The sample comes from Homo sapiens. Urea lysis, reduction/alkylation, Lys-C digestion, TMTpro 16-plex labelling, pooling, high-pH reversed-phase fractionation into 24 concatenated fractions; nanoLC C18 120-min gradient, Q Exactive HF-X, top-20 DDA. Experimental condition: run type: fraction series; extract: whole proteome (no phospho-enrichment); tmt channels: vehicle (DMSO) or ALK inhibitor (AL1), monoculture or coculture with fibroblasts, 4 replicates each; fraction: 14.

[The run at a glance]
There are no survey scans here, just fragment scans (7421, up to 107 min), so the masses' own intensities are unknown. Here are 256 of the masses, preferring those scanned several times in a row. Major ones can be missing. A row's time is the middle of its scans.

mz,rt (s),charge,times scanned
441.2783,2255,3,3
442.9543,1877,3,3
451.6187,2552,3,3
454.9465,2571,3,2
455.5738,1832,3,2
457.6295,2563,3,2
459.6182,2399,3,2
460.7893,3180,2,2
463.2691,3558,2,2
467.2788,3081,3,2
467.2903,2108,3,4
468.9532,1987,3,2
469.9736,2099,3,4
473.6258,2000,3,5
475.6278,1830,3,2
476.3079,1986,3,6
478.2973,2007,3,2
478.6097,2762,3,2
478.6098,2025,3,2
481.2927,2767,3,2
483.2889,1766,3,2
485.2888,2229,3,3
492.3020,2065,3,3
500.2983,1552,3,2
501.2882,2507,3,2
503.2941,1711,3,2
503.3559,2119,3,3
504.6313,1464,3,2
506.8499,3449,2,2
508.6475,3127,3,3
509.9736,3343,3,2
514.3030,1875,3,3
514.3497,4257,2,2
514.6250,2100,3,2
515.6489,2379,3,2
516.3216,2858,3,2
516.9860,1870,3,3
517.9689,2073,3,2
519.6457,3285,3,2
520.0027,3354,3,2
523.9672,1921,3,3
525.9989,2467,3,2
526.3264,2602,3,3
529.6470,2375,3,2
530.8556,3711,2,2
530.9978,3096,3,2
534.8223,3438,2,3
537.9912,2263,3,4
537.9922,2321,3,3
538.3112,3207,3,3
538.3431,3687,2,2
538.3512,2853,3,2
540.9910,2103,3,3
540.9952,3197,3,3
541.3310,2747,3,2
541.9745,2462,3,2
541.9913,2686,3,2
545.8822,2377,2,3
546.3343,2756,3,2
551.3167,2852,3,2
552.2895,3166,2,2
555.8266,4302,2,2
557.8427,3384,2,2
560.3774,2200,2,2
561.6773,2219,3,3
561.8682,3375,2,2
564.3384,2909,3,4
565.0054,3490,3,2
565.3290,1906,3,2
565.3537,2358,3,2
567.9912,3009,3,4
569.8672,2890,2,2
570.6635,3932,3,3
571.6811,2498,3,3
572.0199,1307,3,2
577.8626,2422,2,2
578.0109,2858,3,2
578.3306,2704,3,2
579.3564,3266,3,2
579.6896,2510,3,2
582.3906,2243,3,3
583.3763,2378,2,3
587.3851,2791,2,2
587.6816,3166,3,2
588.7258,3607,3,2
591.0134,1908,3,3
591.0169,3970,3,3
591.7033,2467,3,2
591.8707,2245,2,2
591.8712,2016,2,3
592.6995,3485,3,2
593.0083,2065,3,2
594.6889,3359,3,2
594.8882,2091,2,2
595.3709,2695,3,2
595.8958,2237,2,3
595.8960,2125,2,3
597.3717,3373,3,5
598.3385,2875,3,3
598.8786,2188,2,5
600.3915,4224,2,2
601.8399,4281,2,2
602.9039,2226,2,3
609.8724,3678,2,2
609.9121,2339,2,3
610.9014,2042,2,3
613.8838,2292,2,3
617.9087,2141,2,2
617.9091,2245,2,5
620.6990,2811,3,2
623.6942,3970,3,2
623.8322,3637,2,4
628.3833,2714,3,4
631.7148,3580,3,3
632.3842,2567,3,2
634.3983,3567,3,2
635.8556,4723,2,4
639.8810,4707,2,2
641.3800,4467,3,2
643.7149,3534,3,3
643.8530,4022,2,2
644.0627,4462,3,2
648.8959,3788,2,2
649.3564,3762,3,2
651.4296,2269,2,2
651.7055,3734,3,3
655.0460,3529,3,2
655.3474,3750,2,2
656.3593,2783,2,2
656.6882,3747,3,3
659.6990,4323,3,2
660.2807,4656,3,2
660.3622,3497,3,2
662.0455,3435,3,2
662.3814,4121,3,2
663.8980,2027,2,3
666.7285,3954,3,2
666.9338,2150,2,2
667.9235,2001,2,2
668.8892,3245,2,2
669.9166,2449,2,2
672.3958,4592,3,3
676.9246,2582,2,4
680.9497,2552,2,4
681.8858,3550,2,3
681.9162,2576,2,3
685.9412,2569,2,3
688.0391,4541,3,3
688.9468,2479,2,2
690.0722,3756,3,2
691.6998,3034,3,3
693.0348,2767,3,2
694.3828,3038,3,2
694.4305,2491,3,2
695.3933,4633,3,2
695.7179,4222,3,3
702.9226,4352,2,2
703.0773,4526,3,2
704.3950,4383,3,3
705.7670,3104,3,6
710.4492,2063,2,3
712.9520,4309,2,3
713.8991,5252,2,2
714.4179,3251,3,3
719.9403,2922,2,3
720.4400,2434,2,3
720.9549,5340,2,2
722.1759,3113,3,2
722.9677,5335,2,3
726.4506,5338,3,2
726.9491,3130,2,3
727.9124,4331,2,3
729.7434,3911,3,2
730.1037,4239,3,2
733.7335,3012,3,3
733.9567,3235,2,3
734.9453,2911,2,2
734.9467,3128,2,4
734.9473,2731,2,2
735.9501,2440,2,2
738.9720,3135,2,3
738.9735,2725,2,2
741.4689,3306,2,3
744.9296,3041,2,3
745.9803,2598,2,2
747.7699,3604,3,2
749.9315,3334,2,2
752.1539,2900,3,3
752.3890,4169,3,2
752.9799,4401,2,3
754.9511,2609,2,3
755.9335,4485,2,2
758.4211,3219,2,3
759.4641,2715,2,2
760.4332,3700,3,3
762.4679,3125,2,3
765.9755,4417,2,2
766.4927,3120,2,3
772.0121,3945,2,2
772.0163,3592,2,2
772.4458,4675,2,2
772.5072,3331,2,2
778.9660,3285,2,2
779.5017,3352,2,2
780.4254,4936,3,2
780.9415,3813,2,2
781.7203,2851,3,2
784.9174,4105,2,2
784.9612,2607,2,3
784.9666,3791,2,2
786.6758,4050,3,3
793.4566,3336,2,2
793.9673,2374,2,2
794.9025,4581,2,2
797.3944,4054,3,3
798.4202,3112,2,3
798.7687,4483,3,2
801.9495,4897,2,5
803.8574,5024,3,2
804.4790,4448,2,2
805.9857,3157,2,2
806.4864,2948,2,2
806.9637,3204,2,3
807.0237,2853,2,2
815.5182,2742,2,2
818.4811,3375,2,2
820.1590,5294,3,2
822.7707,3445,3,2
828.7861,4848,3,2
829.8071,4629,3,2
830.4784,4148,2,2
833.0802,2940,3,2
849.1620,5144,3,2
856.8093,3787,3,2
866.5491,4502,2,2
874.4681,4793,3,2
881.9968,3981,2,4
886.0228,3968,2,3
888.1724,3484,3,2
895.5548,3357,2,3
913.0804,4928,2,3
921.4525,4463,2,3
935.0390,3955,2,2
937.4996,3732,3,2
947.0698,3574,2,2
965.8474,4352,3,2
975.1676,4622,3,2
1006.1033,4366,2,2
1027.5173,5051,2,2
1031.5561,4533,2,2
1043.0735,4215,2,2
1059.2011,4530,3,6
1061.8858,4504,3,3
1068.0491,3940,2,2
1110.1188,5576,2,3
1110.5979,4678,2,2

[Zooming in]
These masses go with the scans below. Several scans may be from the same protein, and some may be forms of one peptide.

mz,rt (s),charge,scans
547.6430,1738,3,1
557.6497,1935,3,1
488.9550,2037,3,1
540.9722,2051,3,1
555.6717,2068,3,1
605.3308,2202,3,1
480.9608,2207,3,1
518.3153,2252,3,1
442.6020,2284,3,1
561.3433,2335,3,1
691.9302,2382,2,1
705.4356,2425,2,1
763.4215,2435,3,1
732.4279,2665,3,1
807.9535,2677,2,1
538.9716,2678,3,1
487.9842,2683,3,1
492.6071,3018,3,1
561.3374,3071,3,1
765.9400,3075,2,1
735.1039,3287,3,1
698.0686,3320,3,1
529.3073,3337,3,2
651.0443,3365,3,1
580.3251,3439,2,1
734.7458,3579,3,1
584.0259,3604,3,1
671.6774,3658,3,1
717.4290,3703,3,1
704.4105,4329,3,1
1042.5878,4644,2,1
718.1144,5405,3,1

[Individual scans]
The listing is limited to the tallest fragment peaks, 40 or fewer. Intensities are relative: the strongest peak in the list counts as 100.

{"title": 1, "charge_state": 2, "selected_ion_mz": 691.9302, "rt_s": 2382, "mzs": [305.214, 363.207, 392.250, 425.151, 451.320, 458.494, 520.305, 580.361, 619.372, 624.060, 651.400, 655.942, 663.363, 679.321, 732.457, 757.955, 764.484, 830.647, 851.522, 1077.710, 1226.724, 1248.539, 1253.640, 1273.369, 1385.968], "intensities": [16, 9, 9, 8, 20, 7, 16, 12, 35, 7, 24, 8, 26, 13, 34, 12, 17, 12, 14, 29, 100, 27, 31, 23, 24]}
What it could be: {"[+304.2071]-SQVIAEK[+304.2071]": "99%"}
Protein: Dedicator of cytokinesis protein 5 (DOCK5, Q9H7D0)
Peak labels: {"b3": 619.372, "b4": 732.457, "y3": 651.400, "y1": 451.320, "y4": 764.484, "tag ion": 305.214, "b2": 520.305, "y2": 580.361, "b1": 392.250}

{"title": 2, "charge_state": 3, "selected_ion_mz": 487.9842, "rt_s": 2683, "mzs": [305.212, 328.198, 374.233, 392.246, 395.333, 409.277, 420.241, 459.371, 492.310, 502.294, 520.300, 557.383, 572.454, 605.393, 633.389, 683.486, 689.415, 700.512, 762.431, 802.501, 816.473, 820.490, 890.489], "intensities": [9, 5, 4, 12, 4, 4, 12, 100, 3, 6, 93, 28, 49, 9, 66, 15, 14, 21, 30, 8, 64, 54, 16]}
What it could be: not identified

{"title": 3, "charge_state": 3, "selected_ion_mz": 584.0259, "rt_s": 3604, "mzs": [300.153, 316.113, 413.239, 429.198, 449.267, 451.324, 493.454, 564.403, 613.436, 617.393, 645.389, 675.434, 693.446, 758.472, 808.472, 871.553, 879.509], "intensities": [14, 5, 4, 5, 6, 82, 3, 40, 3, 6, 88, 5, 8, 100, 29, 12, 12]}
What it could be: {"[+304.2071]-SGPVILADEIK[+304.2071]": "99%"}
Protein: Arfaptin-1 (ARFIP1, P53367)
Peak labels: {"b5": 758.472, "b4": 645.389, "y1": 451.324, "y2": 564.403, "y4": 808.472, "int LAD": 300.153, "y5": 879.509, "b6": 871.553, "y3": 693.446, "a4": 617.393, "b2": 449.267, "int ADE": 316.113, "int LADE": 429.198, "y3-18": 675.434, "int ILAD": 413.239}

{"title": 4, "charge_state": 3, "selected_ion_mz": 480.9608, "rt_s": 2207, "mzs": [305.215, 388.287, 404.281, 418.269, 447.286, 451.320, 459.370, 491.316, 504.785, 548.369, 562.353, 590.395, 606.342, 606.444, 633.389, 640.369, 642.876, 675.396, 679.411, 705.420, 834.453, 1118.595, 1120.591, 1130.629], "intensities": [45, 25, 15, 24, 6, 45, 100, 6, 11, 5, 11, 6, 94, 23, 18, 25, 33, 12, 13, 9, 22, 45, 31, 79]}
What it could be: {"[+304.2071]-VSDLDRK[+304.2071]": "98%"}
Protein: Laminin subunit gamma-1 (LAMC1, P11047)
Peak labels: {"b3": 606.342, "tag ion": 305.215, "y1": 451.320, "y4^2": 418.269, "b5": 834.453, "b1": 404.281, "y3-17": 705.420, "b2": 491.316, "y2-17": 590.395}

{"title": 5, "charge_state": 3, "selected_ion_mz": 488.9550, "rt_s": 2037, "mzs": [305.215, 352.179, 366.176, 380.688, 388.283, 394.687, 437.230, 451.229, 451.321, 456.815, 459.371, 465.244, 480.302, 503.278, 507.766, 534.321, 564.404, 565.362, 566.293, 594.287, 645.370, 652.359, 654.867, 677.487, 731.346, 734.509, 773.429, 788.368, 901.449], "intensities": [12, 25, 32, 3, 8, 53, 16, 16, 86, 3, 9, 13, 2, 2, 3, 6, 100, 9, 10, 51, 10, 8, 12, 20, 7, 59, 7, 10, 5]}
What it could be: {"[+304.2071]-C[+57.0215]EHGIIK[+304.2071]": "99%"}
Protein: Tumor necrosis factor receptor superfamily member 6 (FAS, P25445)
Peak labels: {"y2": 564.404, "y1": 451.321, "y4": 734.509, "b4^2": 394.687, "b2": 594.287, "b3^2": 366.176, "y3": 677.487, "b5^2": 451.229, "b1": 465.244, "tag ion": 305.215, "a2": 566.293, "b4": 788.368, "b3": 731.346, "b5": 901.449, "b6^2": 507.766}

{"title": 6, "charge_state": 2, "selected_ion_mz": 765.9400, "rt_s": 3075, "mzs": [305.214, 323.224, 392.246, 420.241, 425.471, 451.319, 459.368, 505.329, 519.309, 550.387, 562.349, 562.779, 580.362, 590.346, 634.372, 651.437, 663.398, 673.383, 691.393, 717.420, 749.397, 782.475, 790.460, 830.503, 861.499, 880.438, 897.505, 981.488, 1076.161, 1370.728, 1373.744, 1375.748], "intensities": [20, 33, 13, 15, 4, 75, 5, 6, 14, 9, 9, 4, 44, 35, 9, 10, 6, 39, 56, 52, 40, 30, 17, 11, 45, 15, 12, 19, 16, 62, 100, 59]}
What it could be: {"[+304.2071]-SIEDMTVK[+304.2071]": "99%"}
Protein: CAP-Gly domain-containing linker protein 1 (CLIP1, P30622)
Peak labels: {"y1": 451.319, "b4": 749.397, "y4": 782.475, "tag ion": 305.214, "b6": 981.488, "b5": 880.438, "b1": 392.246, "y5": 897.505, "y3": 651.437, "y2": 550.387, "b3": 634.372, "b2": 505.329}

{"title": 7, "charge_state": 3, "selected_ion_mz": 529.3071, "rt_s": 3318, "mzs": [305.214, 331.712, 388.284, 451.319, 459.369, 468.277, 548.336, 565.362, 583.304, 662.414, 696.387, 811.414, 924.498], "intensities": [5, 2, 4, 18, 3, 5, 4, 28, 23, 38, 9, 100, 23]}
What it could be: {"[+304.2071]-YDIDLPNK[+304.2071]": "99%"}
Protein: Copper transport protein ATOX1 (ATOX1, O00244)
Peak labels: {"b4": 811.414, "y3": 662.414, "y2": 565.362, "b5": 924.498, "b2": 583.304, "y1": 451.319, "b3": 696.387, "b1": 468.277, "tag ion": 305.214, "y2-17": 548.336, "y3^2": 331.712}

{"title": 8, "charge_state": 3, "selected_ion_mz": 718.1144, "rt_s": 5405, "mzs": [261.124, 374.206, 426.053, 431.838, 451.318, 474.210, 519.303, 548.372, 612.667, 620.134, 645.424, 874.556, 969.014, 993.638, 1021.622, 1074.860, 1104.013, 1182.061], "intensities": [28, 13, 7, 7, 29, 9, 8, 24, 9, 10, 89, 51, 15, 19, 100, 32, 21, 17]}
What it could be: {"[+304.2071]-LTELLFPYILPPK[+304.2071]": "90%"}
Protein: Sorting nexin-14 (SNX14, Q9Y5W7)
Peak labels: {"b6": 1021.622, "y3": 645.424, "b5": 874.556, "y1": 451.318, "int PY": 261.124, "y2": 548.372, "int PYI": 374.206}

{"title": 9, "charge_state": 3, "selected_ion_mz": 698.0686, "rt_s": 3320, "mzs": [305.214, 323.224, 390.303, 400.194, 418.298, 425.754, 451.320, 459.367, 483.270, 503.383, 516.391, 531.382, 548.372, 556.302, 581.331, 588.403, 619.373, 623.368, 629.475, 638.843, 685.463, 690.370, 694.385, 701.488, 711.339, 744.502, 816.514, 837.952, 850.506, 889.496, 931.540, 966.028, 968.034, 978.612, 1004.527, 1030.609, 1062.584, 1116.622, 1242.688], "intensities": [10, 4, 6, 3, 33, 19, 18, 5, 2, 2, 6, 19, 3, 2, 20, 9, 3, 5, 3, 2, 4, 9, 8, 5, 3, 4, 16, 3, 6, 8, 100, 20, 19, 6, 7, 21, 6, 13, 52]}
What it could be: {"[+304.2071]-LIGIDDVPDARGDK[+304.2071]": "99%"}
Protein: Disabled homolog 2 (DAB2, P98082)
Peak labels: {"b6": 931.540, "b9": 1242.688, "b1": 418.298, "b7": 1030.609, "y8^2": 581.331, "b2": 531.382, "y5^2": 425.754, "y1": 451.320, "b5": 816.514, "tag ion": 305.214, "b3": 588.403, "y7": 1062.584, "a1": 390.303, "y5": 850.506, "b4": 701.488, "y3": 623.368, "y13^2": 837.952, "int DARG": 400.194, "y9^2": 638.843, "a2": 503.383, "y6^2": 483.270}

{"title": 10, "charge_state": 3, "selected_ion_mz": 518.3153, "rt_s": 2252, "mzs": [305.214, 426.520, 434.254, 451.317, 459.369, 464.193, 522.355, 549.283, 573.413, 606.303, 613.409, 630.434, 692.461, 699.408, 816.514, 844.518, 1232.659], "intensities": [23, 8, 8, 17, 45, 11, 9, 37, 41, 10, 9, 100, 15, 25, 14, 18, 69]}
What it could be: {"[+304.2071]-EDGVRGLAK[+304.2071]": "99%"}
Protein: Solute carrier family 25 member 3 (SLC25A3, Q00325)
Peak labels: {"b2": 549.283, "tag ion": 305.214, "y1": 451.317, "y4": 692.461, "b3": 606.303, "y2": 522.355, "b1": 434.254}

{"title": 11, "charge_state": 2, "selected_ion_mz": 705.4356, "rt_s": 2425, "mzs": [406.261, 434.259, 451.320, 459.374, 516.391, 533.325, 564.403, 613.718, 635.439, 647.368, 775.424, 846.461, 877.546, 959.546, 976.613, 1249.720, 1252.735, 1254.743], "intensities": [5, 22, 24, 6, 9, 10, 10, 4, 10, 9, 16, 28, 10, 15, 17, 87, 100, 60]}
What it could be: {"[+304.2071]-EVNQALK[+304.2071]": "99%"}
Protein: RUN and FYVE domain-containing protein 1 (RUFY1, Q96T51)
Peak labels: {"b5": 846.461, "y1": 451.320, "b1": 434.259, "y6": 976.613, "b4": 775.424, "b6": 959.546, "y5": 877.546, "y3": 635.439, "b2": 533.325, "y2": 564.403, "b3": 647.368, "a1": 406.261}

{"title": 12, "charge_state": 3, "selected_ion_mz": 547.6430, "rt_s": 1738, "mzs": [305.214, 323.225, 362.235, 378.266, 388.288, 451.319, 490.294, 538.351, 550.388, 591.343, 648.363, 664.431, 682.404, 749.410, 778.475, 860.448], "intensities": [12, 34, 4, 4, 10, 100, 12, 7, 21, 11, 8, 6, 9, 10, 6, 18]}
What it could be: {"[+304.2071]-GQTGTNGGNVK[+304.2071]": "99%"}
Protein: Glucocorticoid receptor (NR3C1, P04150)
Peak labels: {"y1": 451.319, "y2": 550.388, "b2": 490.294, "tag ion": 305.214, "b3": 591.343, "b5": 749.410, "b4": 648.363, "y3": 664.431, "y5": 778.475, "b1": 362.235}

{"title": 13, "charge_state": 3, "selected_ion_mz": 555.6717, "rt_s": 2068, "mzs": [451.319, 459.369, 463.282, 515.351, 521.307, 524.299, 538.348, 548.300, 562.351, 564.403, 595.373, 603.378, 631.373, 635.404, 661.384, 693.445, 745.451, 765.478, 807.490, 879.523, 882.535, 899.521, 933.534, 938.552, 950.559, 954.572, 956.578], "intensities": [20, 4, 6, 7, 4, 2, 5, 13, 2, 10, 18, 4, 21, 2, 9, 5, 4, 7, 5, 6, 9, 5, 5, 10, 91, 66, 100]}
What it could be: no reliable match

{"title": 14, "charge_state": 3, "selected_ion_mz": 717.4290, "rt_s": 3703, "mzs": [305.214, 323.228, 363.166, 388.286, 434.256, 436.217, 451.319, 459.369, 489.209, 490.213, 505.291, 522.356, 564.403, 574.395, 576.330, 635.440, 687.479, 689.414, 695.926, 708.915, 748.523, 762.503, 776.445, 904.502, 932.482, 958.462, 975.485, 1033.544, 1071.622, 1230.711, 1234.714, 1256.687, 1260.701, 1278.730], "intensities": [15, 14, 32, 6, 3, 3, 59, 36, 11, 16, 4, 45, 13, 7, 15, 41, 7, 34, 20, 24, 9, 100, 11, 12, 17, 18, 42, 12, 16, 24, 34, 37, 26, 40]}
What it could be: {"[+304.2071]-EAALSQEQIQILAK[+304.2071]": "99%"}
Protein: Transcription regulator protein BACH1 (BACH1, O14867)
Peak labels: {"y1": 451.319, "y2": 522.356, "y3": 635.440, "b9-18": 1256.687, "b4": 689.414, "tag ion": 305.214, "b3": 576.330, "b6": 904.502, "b7": 1033.544, "b5": 776.445, "y4": 748.523, "b2": 505.291, "b1": 434.256}

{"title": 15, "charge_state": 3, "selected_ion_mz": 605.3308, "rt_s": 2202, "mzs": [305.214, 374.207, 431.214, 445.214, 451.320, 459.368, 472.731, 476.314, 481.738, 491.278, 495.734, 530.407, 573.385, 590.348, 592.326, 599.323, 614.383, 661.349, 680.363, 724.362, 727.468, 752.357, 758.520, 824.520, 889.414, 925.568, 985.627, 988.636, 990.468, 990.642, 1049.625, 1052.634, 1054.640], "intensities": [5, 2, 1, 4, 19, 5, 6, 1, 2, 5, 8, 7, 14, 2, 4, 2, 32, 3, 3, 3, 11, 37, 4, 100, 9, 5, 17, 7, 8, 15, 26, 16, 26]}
What it could be: {"[+304.2071]-GETC[+57.0215]HTPLYK[+304.2071]": "99%"}
Protein: Contactin-associated protein 1 (CNTNAP1, P78357)
Peak labels: {"y4": 824.520, "b4": 752.357, "y2": 614.383, "y1": 451.320, "y3": 727.468, "b5": 889.414, "b6^2": 495.734, "b6": 990.468, "tag ion": 305.214, "b2": 491.278, "y5": 925.568, "b5^2": 445.214, "b3": 592.326, "a4": 724.362, "p-18^3": 599.323, "int PLY": 374.207}

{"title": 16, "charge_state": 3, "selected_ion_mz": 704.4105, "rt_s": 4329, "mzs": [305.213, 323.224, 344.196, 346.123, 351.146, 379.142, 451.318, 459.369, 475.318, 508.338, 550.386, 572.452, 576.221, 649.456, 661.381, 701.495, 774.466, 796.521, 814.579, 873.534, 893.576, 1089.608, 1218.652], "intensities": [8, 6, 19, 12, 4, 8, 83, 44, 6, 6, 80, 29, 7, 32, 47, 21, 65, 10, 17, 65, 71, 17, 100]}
What it could be: {"[+304.2071]-GIGELVSEEPFVVK[+304.2071]": "99%"}
Protein: Exonuclease 3'-5' domain-containing protein 2 (EXD2, Q9NVH0)
Peak labels: {"b9": 1218.652, "y1": 451.318, "y2": 550.386, "y5": 893.576, "b6": 873.534, "b5": 774.466, "b4": 661.381, "y3": 649.456, "int PFV": 344.196, "b8": 1089.608, "int SEE": 346.123, "y4": 796.521, "tag ion": 305.213, "b2": 475.318}

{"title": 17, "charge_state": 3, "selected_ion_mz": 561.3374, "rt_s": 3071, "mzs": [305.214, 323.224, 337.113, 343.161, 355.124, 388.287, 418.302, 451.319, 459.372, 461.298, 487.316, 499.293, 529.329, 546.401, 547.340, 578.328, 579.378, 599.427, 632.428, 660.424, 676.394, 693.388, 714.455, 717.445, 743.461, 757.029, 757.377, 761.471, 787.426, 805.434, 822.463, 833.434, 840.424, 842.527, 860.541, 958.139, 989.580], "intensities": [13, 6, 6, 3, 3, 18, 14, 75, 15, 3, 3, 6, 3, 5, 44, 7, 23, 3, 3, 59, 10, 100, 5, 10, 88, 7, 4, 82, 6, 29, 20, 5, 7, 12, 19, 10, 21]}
What it could be: {"[+304.2071]-ELLTVENQK[+304.2071]": "99%"}
Protein: CAP-Gly domain-containing linker protein 1 (CLIP1, P30622)
Peak labels: {"b4-18": 743.461, "b4": 761.471, "y1": 451.319, "b3": 660.424, "b2": 547.340, "y4-17": 805.434, "y2": 579.378, "b6": 989.580, "y4": 822.463, "b5": 860.541, "tag ion": 305.214, "b5-18": 842.527, "y3-17": 676.394, "int VEN": 343.161, "b2-18": 529.329, "a3": 632.428}

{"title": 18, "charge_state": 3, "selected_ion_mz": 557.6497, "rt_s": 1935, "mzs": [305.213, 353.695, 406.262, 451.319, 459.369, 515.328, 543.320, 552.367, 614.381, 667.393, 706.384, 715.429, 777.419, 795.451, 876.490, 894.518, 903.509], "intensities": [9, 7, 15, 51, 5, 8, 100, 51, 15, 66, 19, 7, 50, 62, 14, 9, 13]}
What it could be: {"[+304.2071]-THYAVQDTK[+304.2071]": "99%"}
Protein: Phospholipid-transporting ATPase IH (ATP11A, P98196)
Peak labels: {"b2": 543.320, "y3": 667.393, "y4": 795.451, "y1": 451.319, "y2": 552.367, "b4": 777.419, "b3": 706.384, "b1": 406.262, "b5": 876.490, "y5": 894.518, "tag ion": 305.213, "a2": 515.328, "b3^2": 353.695}

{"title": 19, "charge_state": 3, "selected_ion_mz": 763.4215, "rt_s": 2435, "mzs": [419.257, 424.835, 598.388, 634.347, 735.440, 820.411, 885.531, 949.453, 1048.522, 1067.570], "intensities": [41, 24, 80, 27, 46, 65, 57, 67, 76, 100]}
What it could be: {"[+304.2071]-NSQGEEVAQRSTVFK[+304.2071]": "99%"}
Protein: Lamin-B1 (LMNB1, P20700)
Peak labels: {"y2": 598.388, "b7": 1048.522, "b6": 949.453, "b5": 820.411, "y5": 885.531, "b1": 419.257, "b3": 634.347}

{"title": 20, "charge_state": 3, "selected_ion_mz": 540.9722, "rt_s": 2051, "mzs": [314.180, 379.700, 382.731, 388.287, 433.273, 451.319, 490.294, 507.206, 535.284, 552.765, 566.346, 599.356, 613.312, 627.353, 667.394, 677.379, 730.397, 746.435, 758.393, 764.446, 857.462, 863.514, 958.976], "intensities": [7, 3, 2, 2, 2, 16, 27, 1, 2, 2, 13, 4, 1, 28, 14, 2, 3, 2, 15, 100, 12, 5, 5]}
What it could be: {"[+304.2071]-GAGHMVPTDK[+304.2071]": "99%"}
Protein: Lysosomal protective protein (CTSA, P10619)
Peak labels: {"y4": 764.446, "b4": 627.353, "b3": 490.294, "y1": 451.319, "b5": 758.393, "y3": 667.394, "y2": 566.346, "b6": 857.462, "b4^2": 314.180, "y5": 863.514, "a4": 599.356, "b5^2": 379.700, "a5": 730.397, "y4-18": 746.435, "b2": 433.273, "y4^2": 382.731}

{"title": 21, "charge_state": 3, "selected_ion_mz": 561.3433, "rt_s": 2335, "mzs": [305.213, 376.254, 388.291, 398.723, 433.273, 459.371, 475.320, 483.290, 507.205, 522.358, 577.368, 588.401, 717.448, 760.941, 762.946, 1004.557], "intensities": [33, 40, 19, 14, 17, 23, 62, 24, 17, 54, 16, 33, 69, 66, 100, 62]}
What it could be: {"[+304.2071]-AVIETADRAK[+304.2071]": "99%"}
Protein: Peptidyl-prolyl cis-trans isomerase D (PPID, Q08752)
Peak labels: {"b4": 717.448, "b2": 475.320, "b7": 1004.557, "y2": 522.358, "b1": 376.254, "tag ion": 305.213, "b3": 588.401, "y6^2": 483.290}

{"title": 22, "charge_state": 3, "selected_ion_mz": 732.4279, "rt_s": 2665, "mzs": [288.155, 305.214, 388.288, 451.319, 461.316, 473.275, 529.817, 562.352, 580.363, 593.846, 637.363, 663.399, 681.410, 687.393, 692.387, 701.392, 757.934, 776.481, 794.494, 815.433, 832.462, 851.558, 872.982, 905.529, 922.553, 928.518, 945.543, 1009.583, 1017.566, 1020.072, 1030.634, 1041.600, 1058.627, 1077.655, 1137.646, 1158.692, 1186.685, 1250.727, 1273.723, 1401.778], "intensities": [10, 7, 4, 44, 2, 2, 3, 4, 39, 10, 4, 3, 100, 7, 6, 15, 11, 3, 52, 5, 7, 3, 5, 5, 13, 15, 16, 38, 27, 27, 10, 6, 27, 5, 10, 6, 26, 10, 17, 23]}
What it could be: {"[+304.2071]-RNQELLQSQLTEK[+304.2071]": "99%"}
Protein: General vesicular transport factor p115 (USO1, O60763)
Peak labels: {"y3": 681.410, "y4": 794.494, "y1": 451.319, "y2": 580.363, "y6": 1009.583, "b6": 1058.627, "b7": 1186.685, "b9": 1401.778, "b8": 1273.723, "b5": 945.543, "b5-17": 928.518, "b9^2": 701.392, "y5": 922.553, "b10^2": 757.934, "y8": 1250.727, "b7^2": 593.846, "y7": 1137.646, "a6": 1030.634, "tag ion": 305.214, "b4": 832.462, "b9-18^2": 692.387, "a7": 1158.692, "b6-17": 1041.600, "y5-17": 905.529, "b12^2": 872.982, "b4-17": 815.433, "b8^2": 637.363, "y2-18": 562.352, "y3-18": 663.399, "b6^2": 529.817, "y4-18": 776.481, "b1": 461.316, "b5^2": 473.275}

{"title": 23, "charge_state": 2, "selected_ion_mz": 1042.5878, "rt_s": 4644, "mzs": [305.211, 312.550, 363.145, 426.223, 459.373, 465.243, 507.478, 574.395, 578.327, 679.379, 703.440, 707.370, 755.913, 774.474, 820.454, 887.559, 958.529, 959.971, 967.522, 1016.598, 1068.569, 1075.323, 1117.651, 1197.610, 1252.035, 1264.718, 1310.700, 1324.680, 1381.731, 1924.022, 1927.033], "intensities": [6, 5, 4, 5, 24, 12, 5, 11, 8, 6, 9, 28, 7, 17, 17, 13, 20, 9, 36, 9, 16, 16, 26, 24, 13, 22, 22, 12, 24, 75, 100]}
What it could be: {"[+304.2071]-YDDIRTELPPEK[+304.2071]": "40%"}
Protein: Echinoderm microtubule-associated protein-like 4 (EML4, Q9HC35), if the peptide is right
Peak labels: {"b5": 967.522, "y7": 1117.651, "b7": 1197.610, "b8": 1310.700, "y4": 774.474, "b6": 1068.569, "y5": 887.559, "y6": 1016.598}

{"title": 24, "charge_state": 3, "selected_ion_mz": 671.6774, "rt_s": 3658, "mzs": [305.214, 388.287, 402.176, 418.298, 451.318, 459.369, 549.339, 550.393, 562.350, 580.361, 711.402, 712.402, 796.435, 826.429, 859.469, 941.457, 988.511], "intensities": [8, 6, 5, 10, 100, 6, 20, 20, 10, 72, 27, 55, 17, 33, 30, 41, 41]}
What it could be: {"[+304.2071]-LMYFENDSEEK[+304.2071]": "99%"}
Protein: Unconventional myosin-X (MYO10, Q9HD67)
Peak labels: {"y1": 451.318, "y2": 580.361, "b3": 712.402, "b5": 988.511, "b4": 859.469, "b2": 549.339, "y4": 796.435, "y2-18": 562.350, "b1": 418.298, "tag ion": 305.214}

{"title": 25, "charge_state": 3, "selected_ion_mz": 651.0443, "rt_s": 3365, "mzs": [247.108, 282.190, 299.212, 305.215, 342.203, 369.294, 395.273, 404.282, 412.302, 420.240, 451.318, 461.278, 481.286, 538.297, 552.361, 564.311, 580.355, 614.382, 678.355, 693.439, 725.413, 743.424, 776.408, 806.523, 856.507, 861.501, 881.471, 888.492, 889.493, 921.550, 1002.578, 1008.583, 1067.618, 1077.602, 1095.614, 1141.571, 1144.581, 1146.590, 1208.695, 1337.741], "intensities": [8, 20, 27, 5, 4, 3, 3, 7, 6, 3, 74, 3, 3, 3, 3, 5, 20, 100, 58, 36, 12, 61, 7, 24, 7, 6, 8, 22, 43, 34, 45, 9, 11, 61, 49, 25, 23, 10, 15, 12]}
What it could be: {"NPRIVLLDSSLEYK[+304.2071]": "99%"}
Protein: T-complex protein 1 subunit gamma (CCT3, P49368)
Peak labels: {"y2": 614.382, "y1": 451.318, "b10-18": 1077.602, "y3": 743.424, "b10": 1095.614, "b6": 693.439, "b8": 921.550, "b7": 806.523, "b5": 580.355, "b11": 1208.695, "y3-18": 725.413, "b12": 1337.741, "a10": 1067.618, "b9": 1008.583, "y4": 856.507, "y12-18^2": 861.501, "tag ion": 305.215, "int LLD": 342.203, "b4": 481.286, "y4-17^2": 420.240, "b8^2": 461.278, "a5": 552.361}

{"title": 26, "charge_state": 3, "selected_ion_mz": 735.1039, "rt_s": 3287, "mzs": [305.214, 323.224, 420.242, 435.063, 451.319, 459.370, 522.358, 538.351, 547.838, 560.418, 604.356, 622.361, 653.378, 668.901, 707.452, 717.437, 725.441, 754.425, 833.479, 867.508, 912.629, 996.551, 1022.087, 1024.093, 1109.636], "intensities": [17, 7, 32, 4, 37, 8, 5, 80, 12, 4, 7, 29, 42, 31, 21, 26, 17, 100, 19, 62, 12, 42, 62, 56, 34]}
What it could be: {"[+304.2071]-DK[+304.2071]LELEITDSK[+304.2071]": "99%"}
Protein: General vesicular transport factor p115 (USO1, O60763)
Peak labels: {"y4": 754.425, "y2": 538.351, "y5": 867.508, "y6": 996.551, "y3": 653.378, "y1": 451.319, "y7": 1109.636, "b1": 420.242, "b6^2": 668.901, "b9^2": 833.479, "b7^2": 725.441, "tag ion": 305.214, "b4^2": 547.838}

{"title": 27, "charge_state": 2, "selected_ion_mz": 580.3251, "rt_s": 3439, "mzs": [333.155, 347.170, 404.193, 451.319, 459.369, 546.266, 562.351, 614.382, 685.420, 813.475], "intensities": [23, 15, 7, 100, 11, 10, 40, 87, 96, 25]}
What it could be: {"[+42.0106]-M[+15.9949]TLAAYK[+304.2071]": "50%"}
Protein: Stathmin-4 (STMN4, Q9H169), if the peptide is right
Peak labels: {"y1": 451.319, "y3": 685.420, "y2": 614.382}

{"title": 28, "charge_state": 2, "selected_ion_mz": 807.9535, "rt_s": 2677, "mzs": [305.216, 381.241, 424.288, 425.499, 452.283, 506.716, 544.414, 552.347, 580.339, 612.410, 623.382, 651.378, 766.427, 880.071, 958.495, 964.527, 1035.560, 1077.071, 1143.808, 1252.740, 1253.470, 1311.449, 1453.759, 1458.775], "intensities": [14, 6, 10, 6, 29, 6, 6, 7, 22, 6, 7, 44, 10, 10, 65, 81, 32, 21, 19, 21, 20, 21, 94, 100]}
What it could be: {"[+304.2071]-FQAPTGEEK[+304.2071]": "99%"}
Protein: Pleckstrin homology domain-containing family O member 2 (PLEKHO2, Q8TD55)
Peak labels: {"y6": 964.527, "b3": 651.378, "b1": 452.283, "b2": 580.339, "tag ion": 305.216, "a1": 424.288, "y4": 766.427, "a3": 623.382, "a2": 552.347}

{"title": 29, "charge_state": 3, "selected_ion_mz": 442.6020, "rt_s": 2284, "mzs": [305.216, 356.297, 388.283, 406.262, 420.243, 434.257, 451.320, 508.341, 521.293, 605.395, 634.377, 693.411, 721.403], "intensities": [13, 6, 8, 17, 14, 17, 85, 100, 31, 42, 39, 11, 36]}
What it could be: {"[+304.2071]-ESLSPGK[+304.2071]": "95%"}
Protein: Nexilin (NEXN, Q0ZGT2)
Peak labels: {"y2": 508.341, "y1": 451.320, "y3": 605.395, "b3": 634.377, "b4": 721.403, "b2": 521.293, "b1": 434.257, "a1": 406.262, "tag ion": 305.216, "a4": 693.411}

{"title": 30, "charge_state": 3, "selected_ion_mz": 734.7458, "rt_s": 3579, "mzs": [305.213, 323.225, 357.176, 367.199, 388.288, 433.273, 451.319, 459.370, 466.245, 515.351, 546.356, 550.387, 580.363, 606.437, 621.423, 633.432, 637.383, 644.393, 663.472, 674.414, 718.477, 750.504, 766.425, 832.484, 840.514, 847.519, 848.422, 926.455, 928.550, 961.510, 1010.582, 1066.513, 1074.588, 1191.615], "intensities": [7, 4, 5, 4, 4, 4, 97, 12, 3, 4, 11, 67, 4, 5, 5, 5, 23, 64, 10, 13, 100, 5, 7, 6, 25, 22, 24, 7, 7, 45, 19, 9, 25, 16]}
What it could be: {"[+304.2071]-QIQGTETEFNSLVK[+304.2071]": "99%"}
Protein: eIF-2-alpha kinase GCN2 (EIF2AK4, Q9P2K8)
Peak labels: {"y1": 451.319, "y2": 550.387, "y5-17": 847.519, "b8": 1191.615, "b3": 674.414, "b2": 546.356, "y3": 663.472, "tag ion": 305.213, "b5": 832.484, "y4": 750.504, "b1": 433.273}

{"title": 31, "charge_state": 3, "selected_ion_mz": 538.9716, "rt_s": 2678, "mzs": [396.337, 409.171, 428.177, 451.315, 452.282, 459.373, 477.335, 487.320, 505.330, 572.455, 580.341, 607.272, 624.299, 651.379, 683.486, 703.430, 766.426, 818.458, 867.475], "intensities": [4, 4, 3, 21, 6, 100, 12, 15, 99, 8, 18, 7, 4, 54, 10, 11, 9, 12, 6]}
Same neutral mass as scan 28, in a different charge state and at about the same time. Recurring here: that scan's b1, b2, b3 and y4.
What it could be: {"[+304.2071]-FQAPTGEEK[+304.2071]": "99%"}
Protein: Pleckstrin homology domain-containing family O member 2 (PLEKHO2, Q8TD55)
Peak labels: {"b3": 651.379, "y1": 451.315, "b2": 580.341, "y4": 766.426, "b1": 452.282, "y5": 867.475}

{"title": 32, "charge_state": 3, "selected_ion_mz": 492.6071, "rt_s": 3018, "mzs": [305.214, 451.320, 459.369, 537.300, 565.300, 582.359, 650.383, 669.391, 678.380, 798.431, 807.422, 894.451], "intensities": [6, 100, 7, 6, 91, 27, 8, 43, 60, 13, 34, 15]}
What it could be: {"[+304.2071]-EMIESMK[+304.2071]": "99%"}
Protein: NAD(P) transhydrogenase, mitochondrial (NNT, Q13423)
Peak labels: {"y1": 451.320, "b2": 565.300, "b3": 678.380, "y3": 669.391, "b4": 807.422, "y2": 582.359, "b5": 894.451, "y4": 798.431, "a3": 650.383, "tag ion": 305.214, "a2": 537.300}

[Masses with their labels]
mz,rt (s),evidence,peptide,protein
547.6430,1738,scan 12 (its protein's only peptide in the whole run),[+304.2071]-GQTGTNGGNVK[+304.2071],NR3C1 (rests on one peptide)
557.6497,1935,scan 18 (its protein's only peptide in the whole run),[+304.2071]-THYAVQDTK[+304.2071],ATP11A (rests on one peptide)
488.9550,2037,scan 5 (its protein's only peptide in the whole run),[+304.2071]-C[+57.0215]EHGIIK[+304.2071],FAS (rests on one peptide)
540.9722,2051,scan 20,[+304.2071]-GAGHMVPTDK[+304.2071],CTSA
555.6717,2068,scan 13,not assigned,-
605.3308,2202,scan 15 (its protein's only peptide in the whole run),[+304.2071]-GETC[+57.0215]HTPLYK[+304.2071],CNTNAP1 (rests on one peptide)
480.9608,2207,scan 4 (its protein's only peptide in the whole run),[+304.2071]-VSDLDRK[+304.2071],LAMC1 (rests on one peptide)
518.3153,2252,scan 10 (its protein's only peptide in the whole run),[+304.2071]-EDGVRGLAK[+304.2071],SLC25A3 (rests on one peptide)
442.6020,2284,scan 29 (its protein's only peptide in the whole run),[+304.2071]-ESLSPGK[+304.2071],NEXN (rests on one peptide)
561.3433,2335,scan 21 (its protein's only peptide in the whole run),[+304.2071]-AVIETADRAK[+304.2071],PPID (rests on one peptide)
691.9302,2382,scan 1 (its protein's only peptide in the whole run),[+304.2071]-SQVIAEK[+304.2071],DOCK5 (rests on one peptide)
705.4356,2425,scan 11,[+304.2071]-EVNQALK[+304.2071],RUFY1
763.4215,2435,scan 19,[+304.2071]-NSQGEEVAQRSTVFK[+304.2071],LMNB1
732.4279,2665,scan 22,[+304.2071]-RNQELLQSQLTEK[+304.2071],USO1
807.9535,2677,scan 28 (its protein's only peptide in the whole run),[+304.2071]-FQAPTGEEK[+304.2071],PLEKHO2 (rests on one peptide)
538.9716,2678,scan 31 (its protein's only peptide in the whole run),[+304.2071]-FQAPTGEEK[+304.2071],PLEKHO2 (rests on one peptide)
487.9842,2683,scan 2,not assigned,-
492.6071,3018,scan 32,[+304.2071]-EMIESMK[+304.2071],NNT
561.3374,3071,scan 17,[+304.2071]-ELLTVENQK[+304.2071],CLIP1
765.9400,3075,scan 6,[+304.2071]-SIEDMTVK[+304.2071],CLIP1
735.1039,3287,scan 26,[+304.2071]-DK[+304.2071]LELEITDSK[+304.2071],USO1
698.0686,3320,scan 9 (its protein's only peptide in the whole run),[+304.2071]-LIGIDDVPDARGDK[+304.2071],DAB2 (rests on one peptide)
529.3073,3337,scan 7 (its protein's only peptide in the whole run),[+304.2071]-YDIDLPNK[+304.2071],ATOX1 (rests on one peptide)
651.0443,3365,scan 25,NPRIVLLDSSLEYK[+304.2071],CCT3
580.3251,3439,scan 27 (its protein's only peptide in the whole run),[+42.0106]-M[+15.9949]TLAAYK[+304.2071] (uncertain),"STMN4, if the peptide is right (rests on one peptide)"
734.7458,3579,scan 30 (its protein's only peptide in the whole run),[+304.2071]-QIQGTETEFNSLVK[+304.2071],EIF2AK4 (rests on one peptide)
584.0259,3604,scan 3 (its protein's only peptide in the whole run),[+304.2071]-SGPVILADEIK[+304.2071],ARFIP1 (rests on one peptide)
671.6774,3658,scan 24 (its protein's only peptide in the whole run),[+304.2071]-LMYFENDSEEK[+304.2071],MYO10 (rests on one peptide)
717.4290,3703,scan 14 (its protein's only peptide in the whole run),[+304.2071]-EAALSQEQIQILAK[+304.2071],BACH1 (rests on one peptide)
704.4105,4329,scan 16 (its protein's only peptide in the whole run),[+304.2071]-GIGELVSEEPFVVK[+304.2071],EXD2 (rests on one peptide)
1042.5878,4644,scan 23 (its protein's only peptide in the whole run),[+304.2071]-YDDIRTELPPEK[+304.2071] (only a guess),"EML4, if the peptide is right (rests on one peptide)"
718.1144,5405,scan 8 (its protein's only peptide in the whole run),[+304.2071]-LTELLFPYILPPK[+304.2071],SNX14 (rests on one peptide)

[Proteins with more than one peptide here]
- Scans 6 and 17: 2 peptides of CAP-Gly domain-containing linker protein 1 (CLIP1, P30622). These scans cover residues 978-985 and 1142-1150 of its 1438 residues.
- Scans 22 and 26: 2 peptides of General vesicular transport factor p115 (USO1, O60763). These scans cover residues 744-756 and 893-903 of its 962 residues.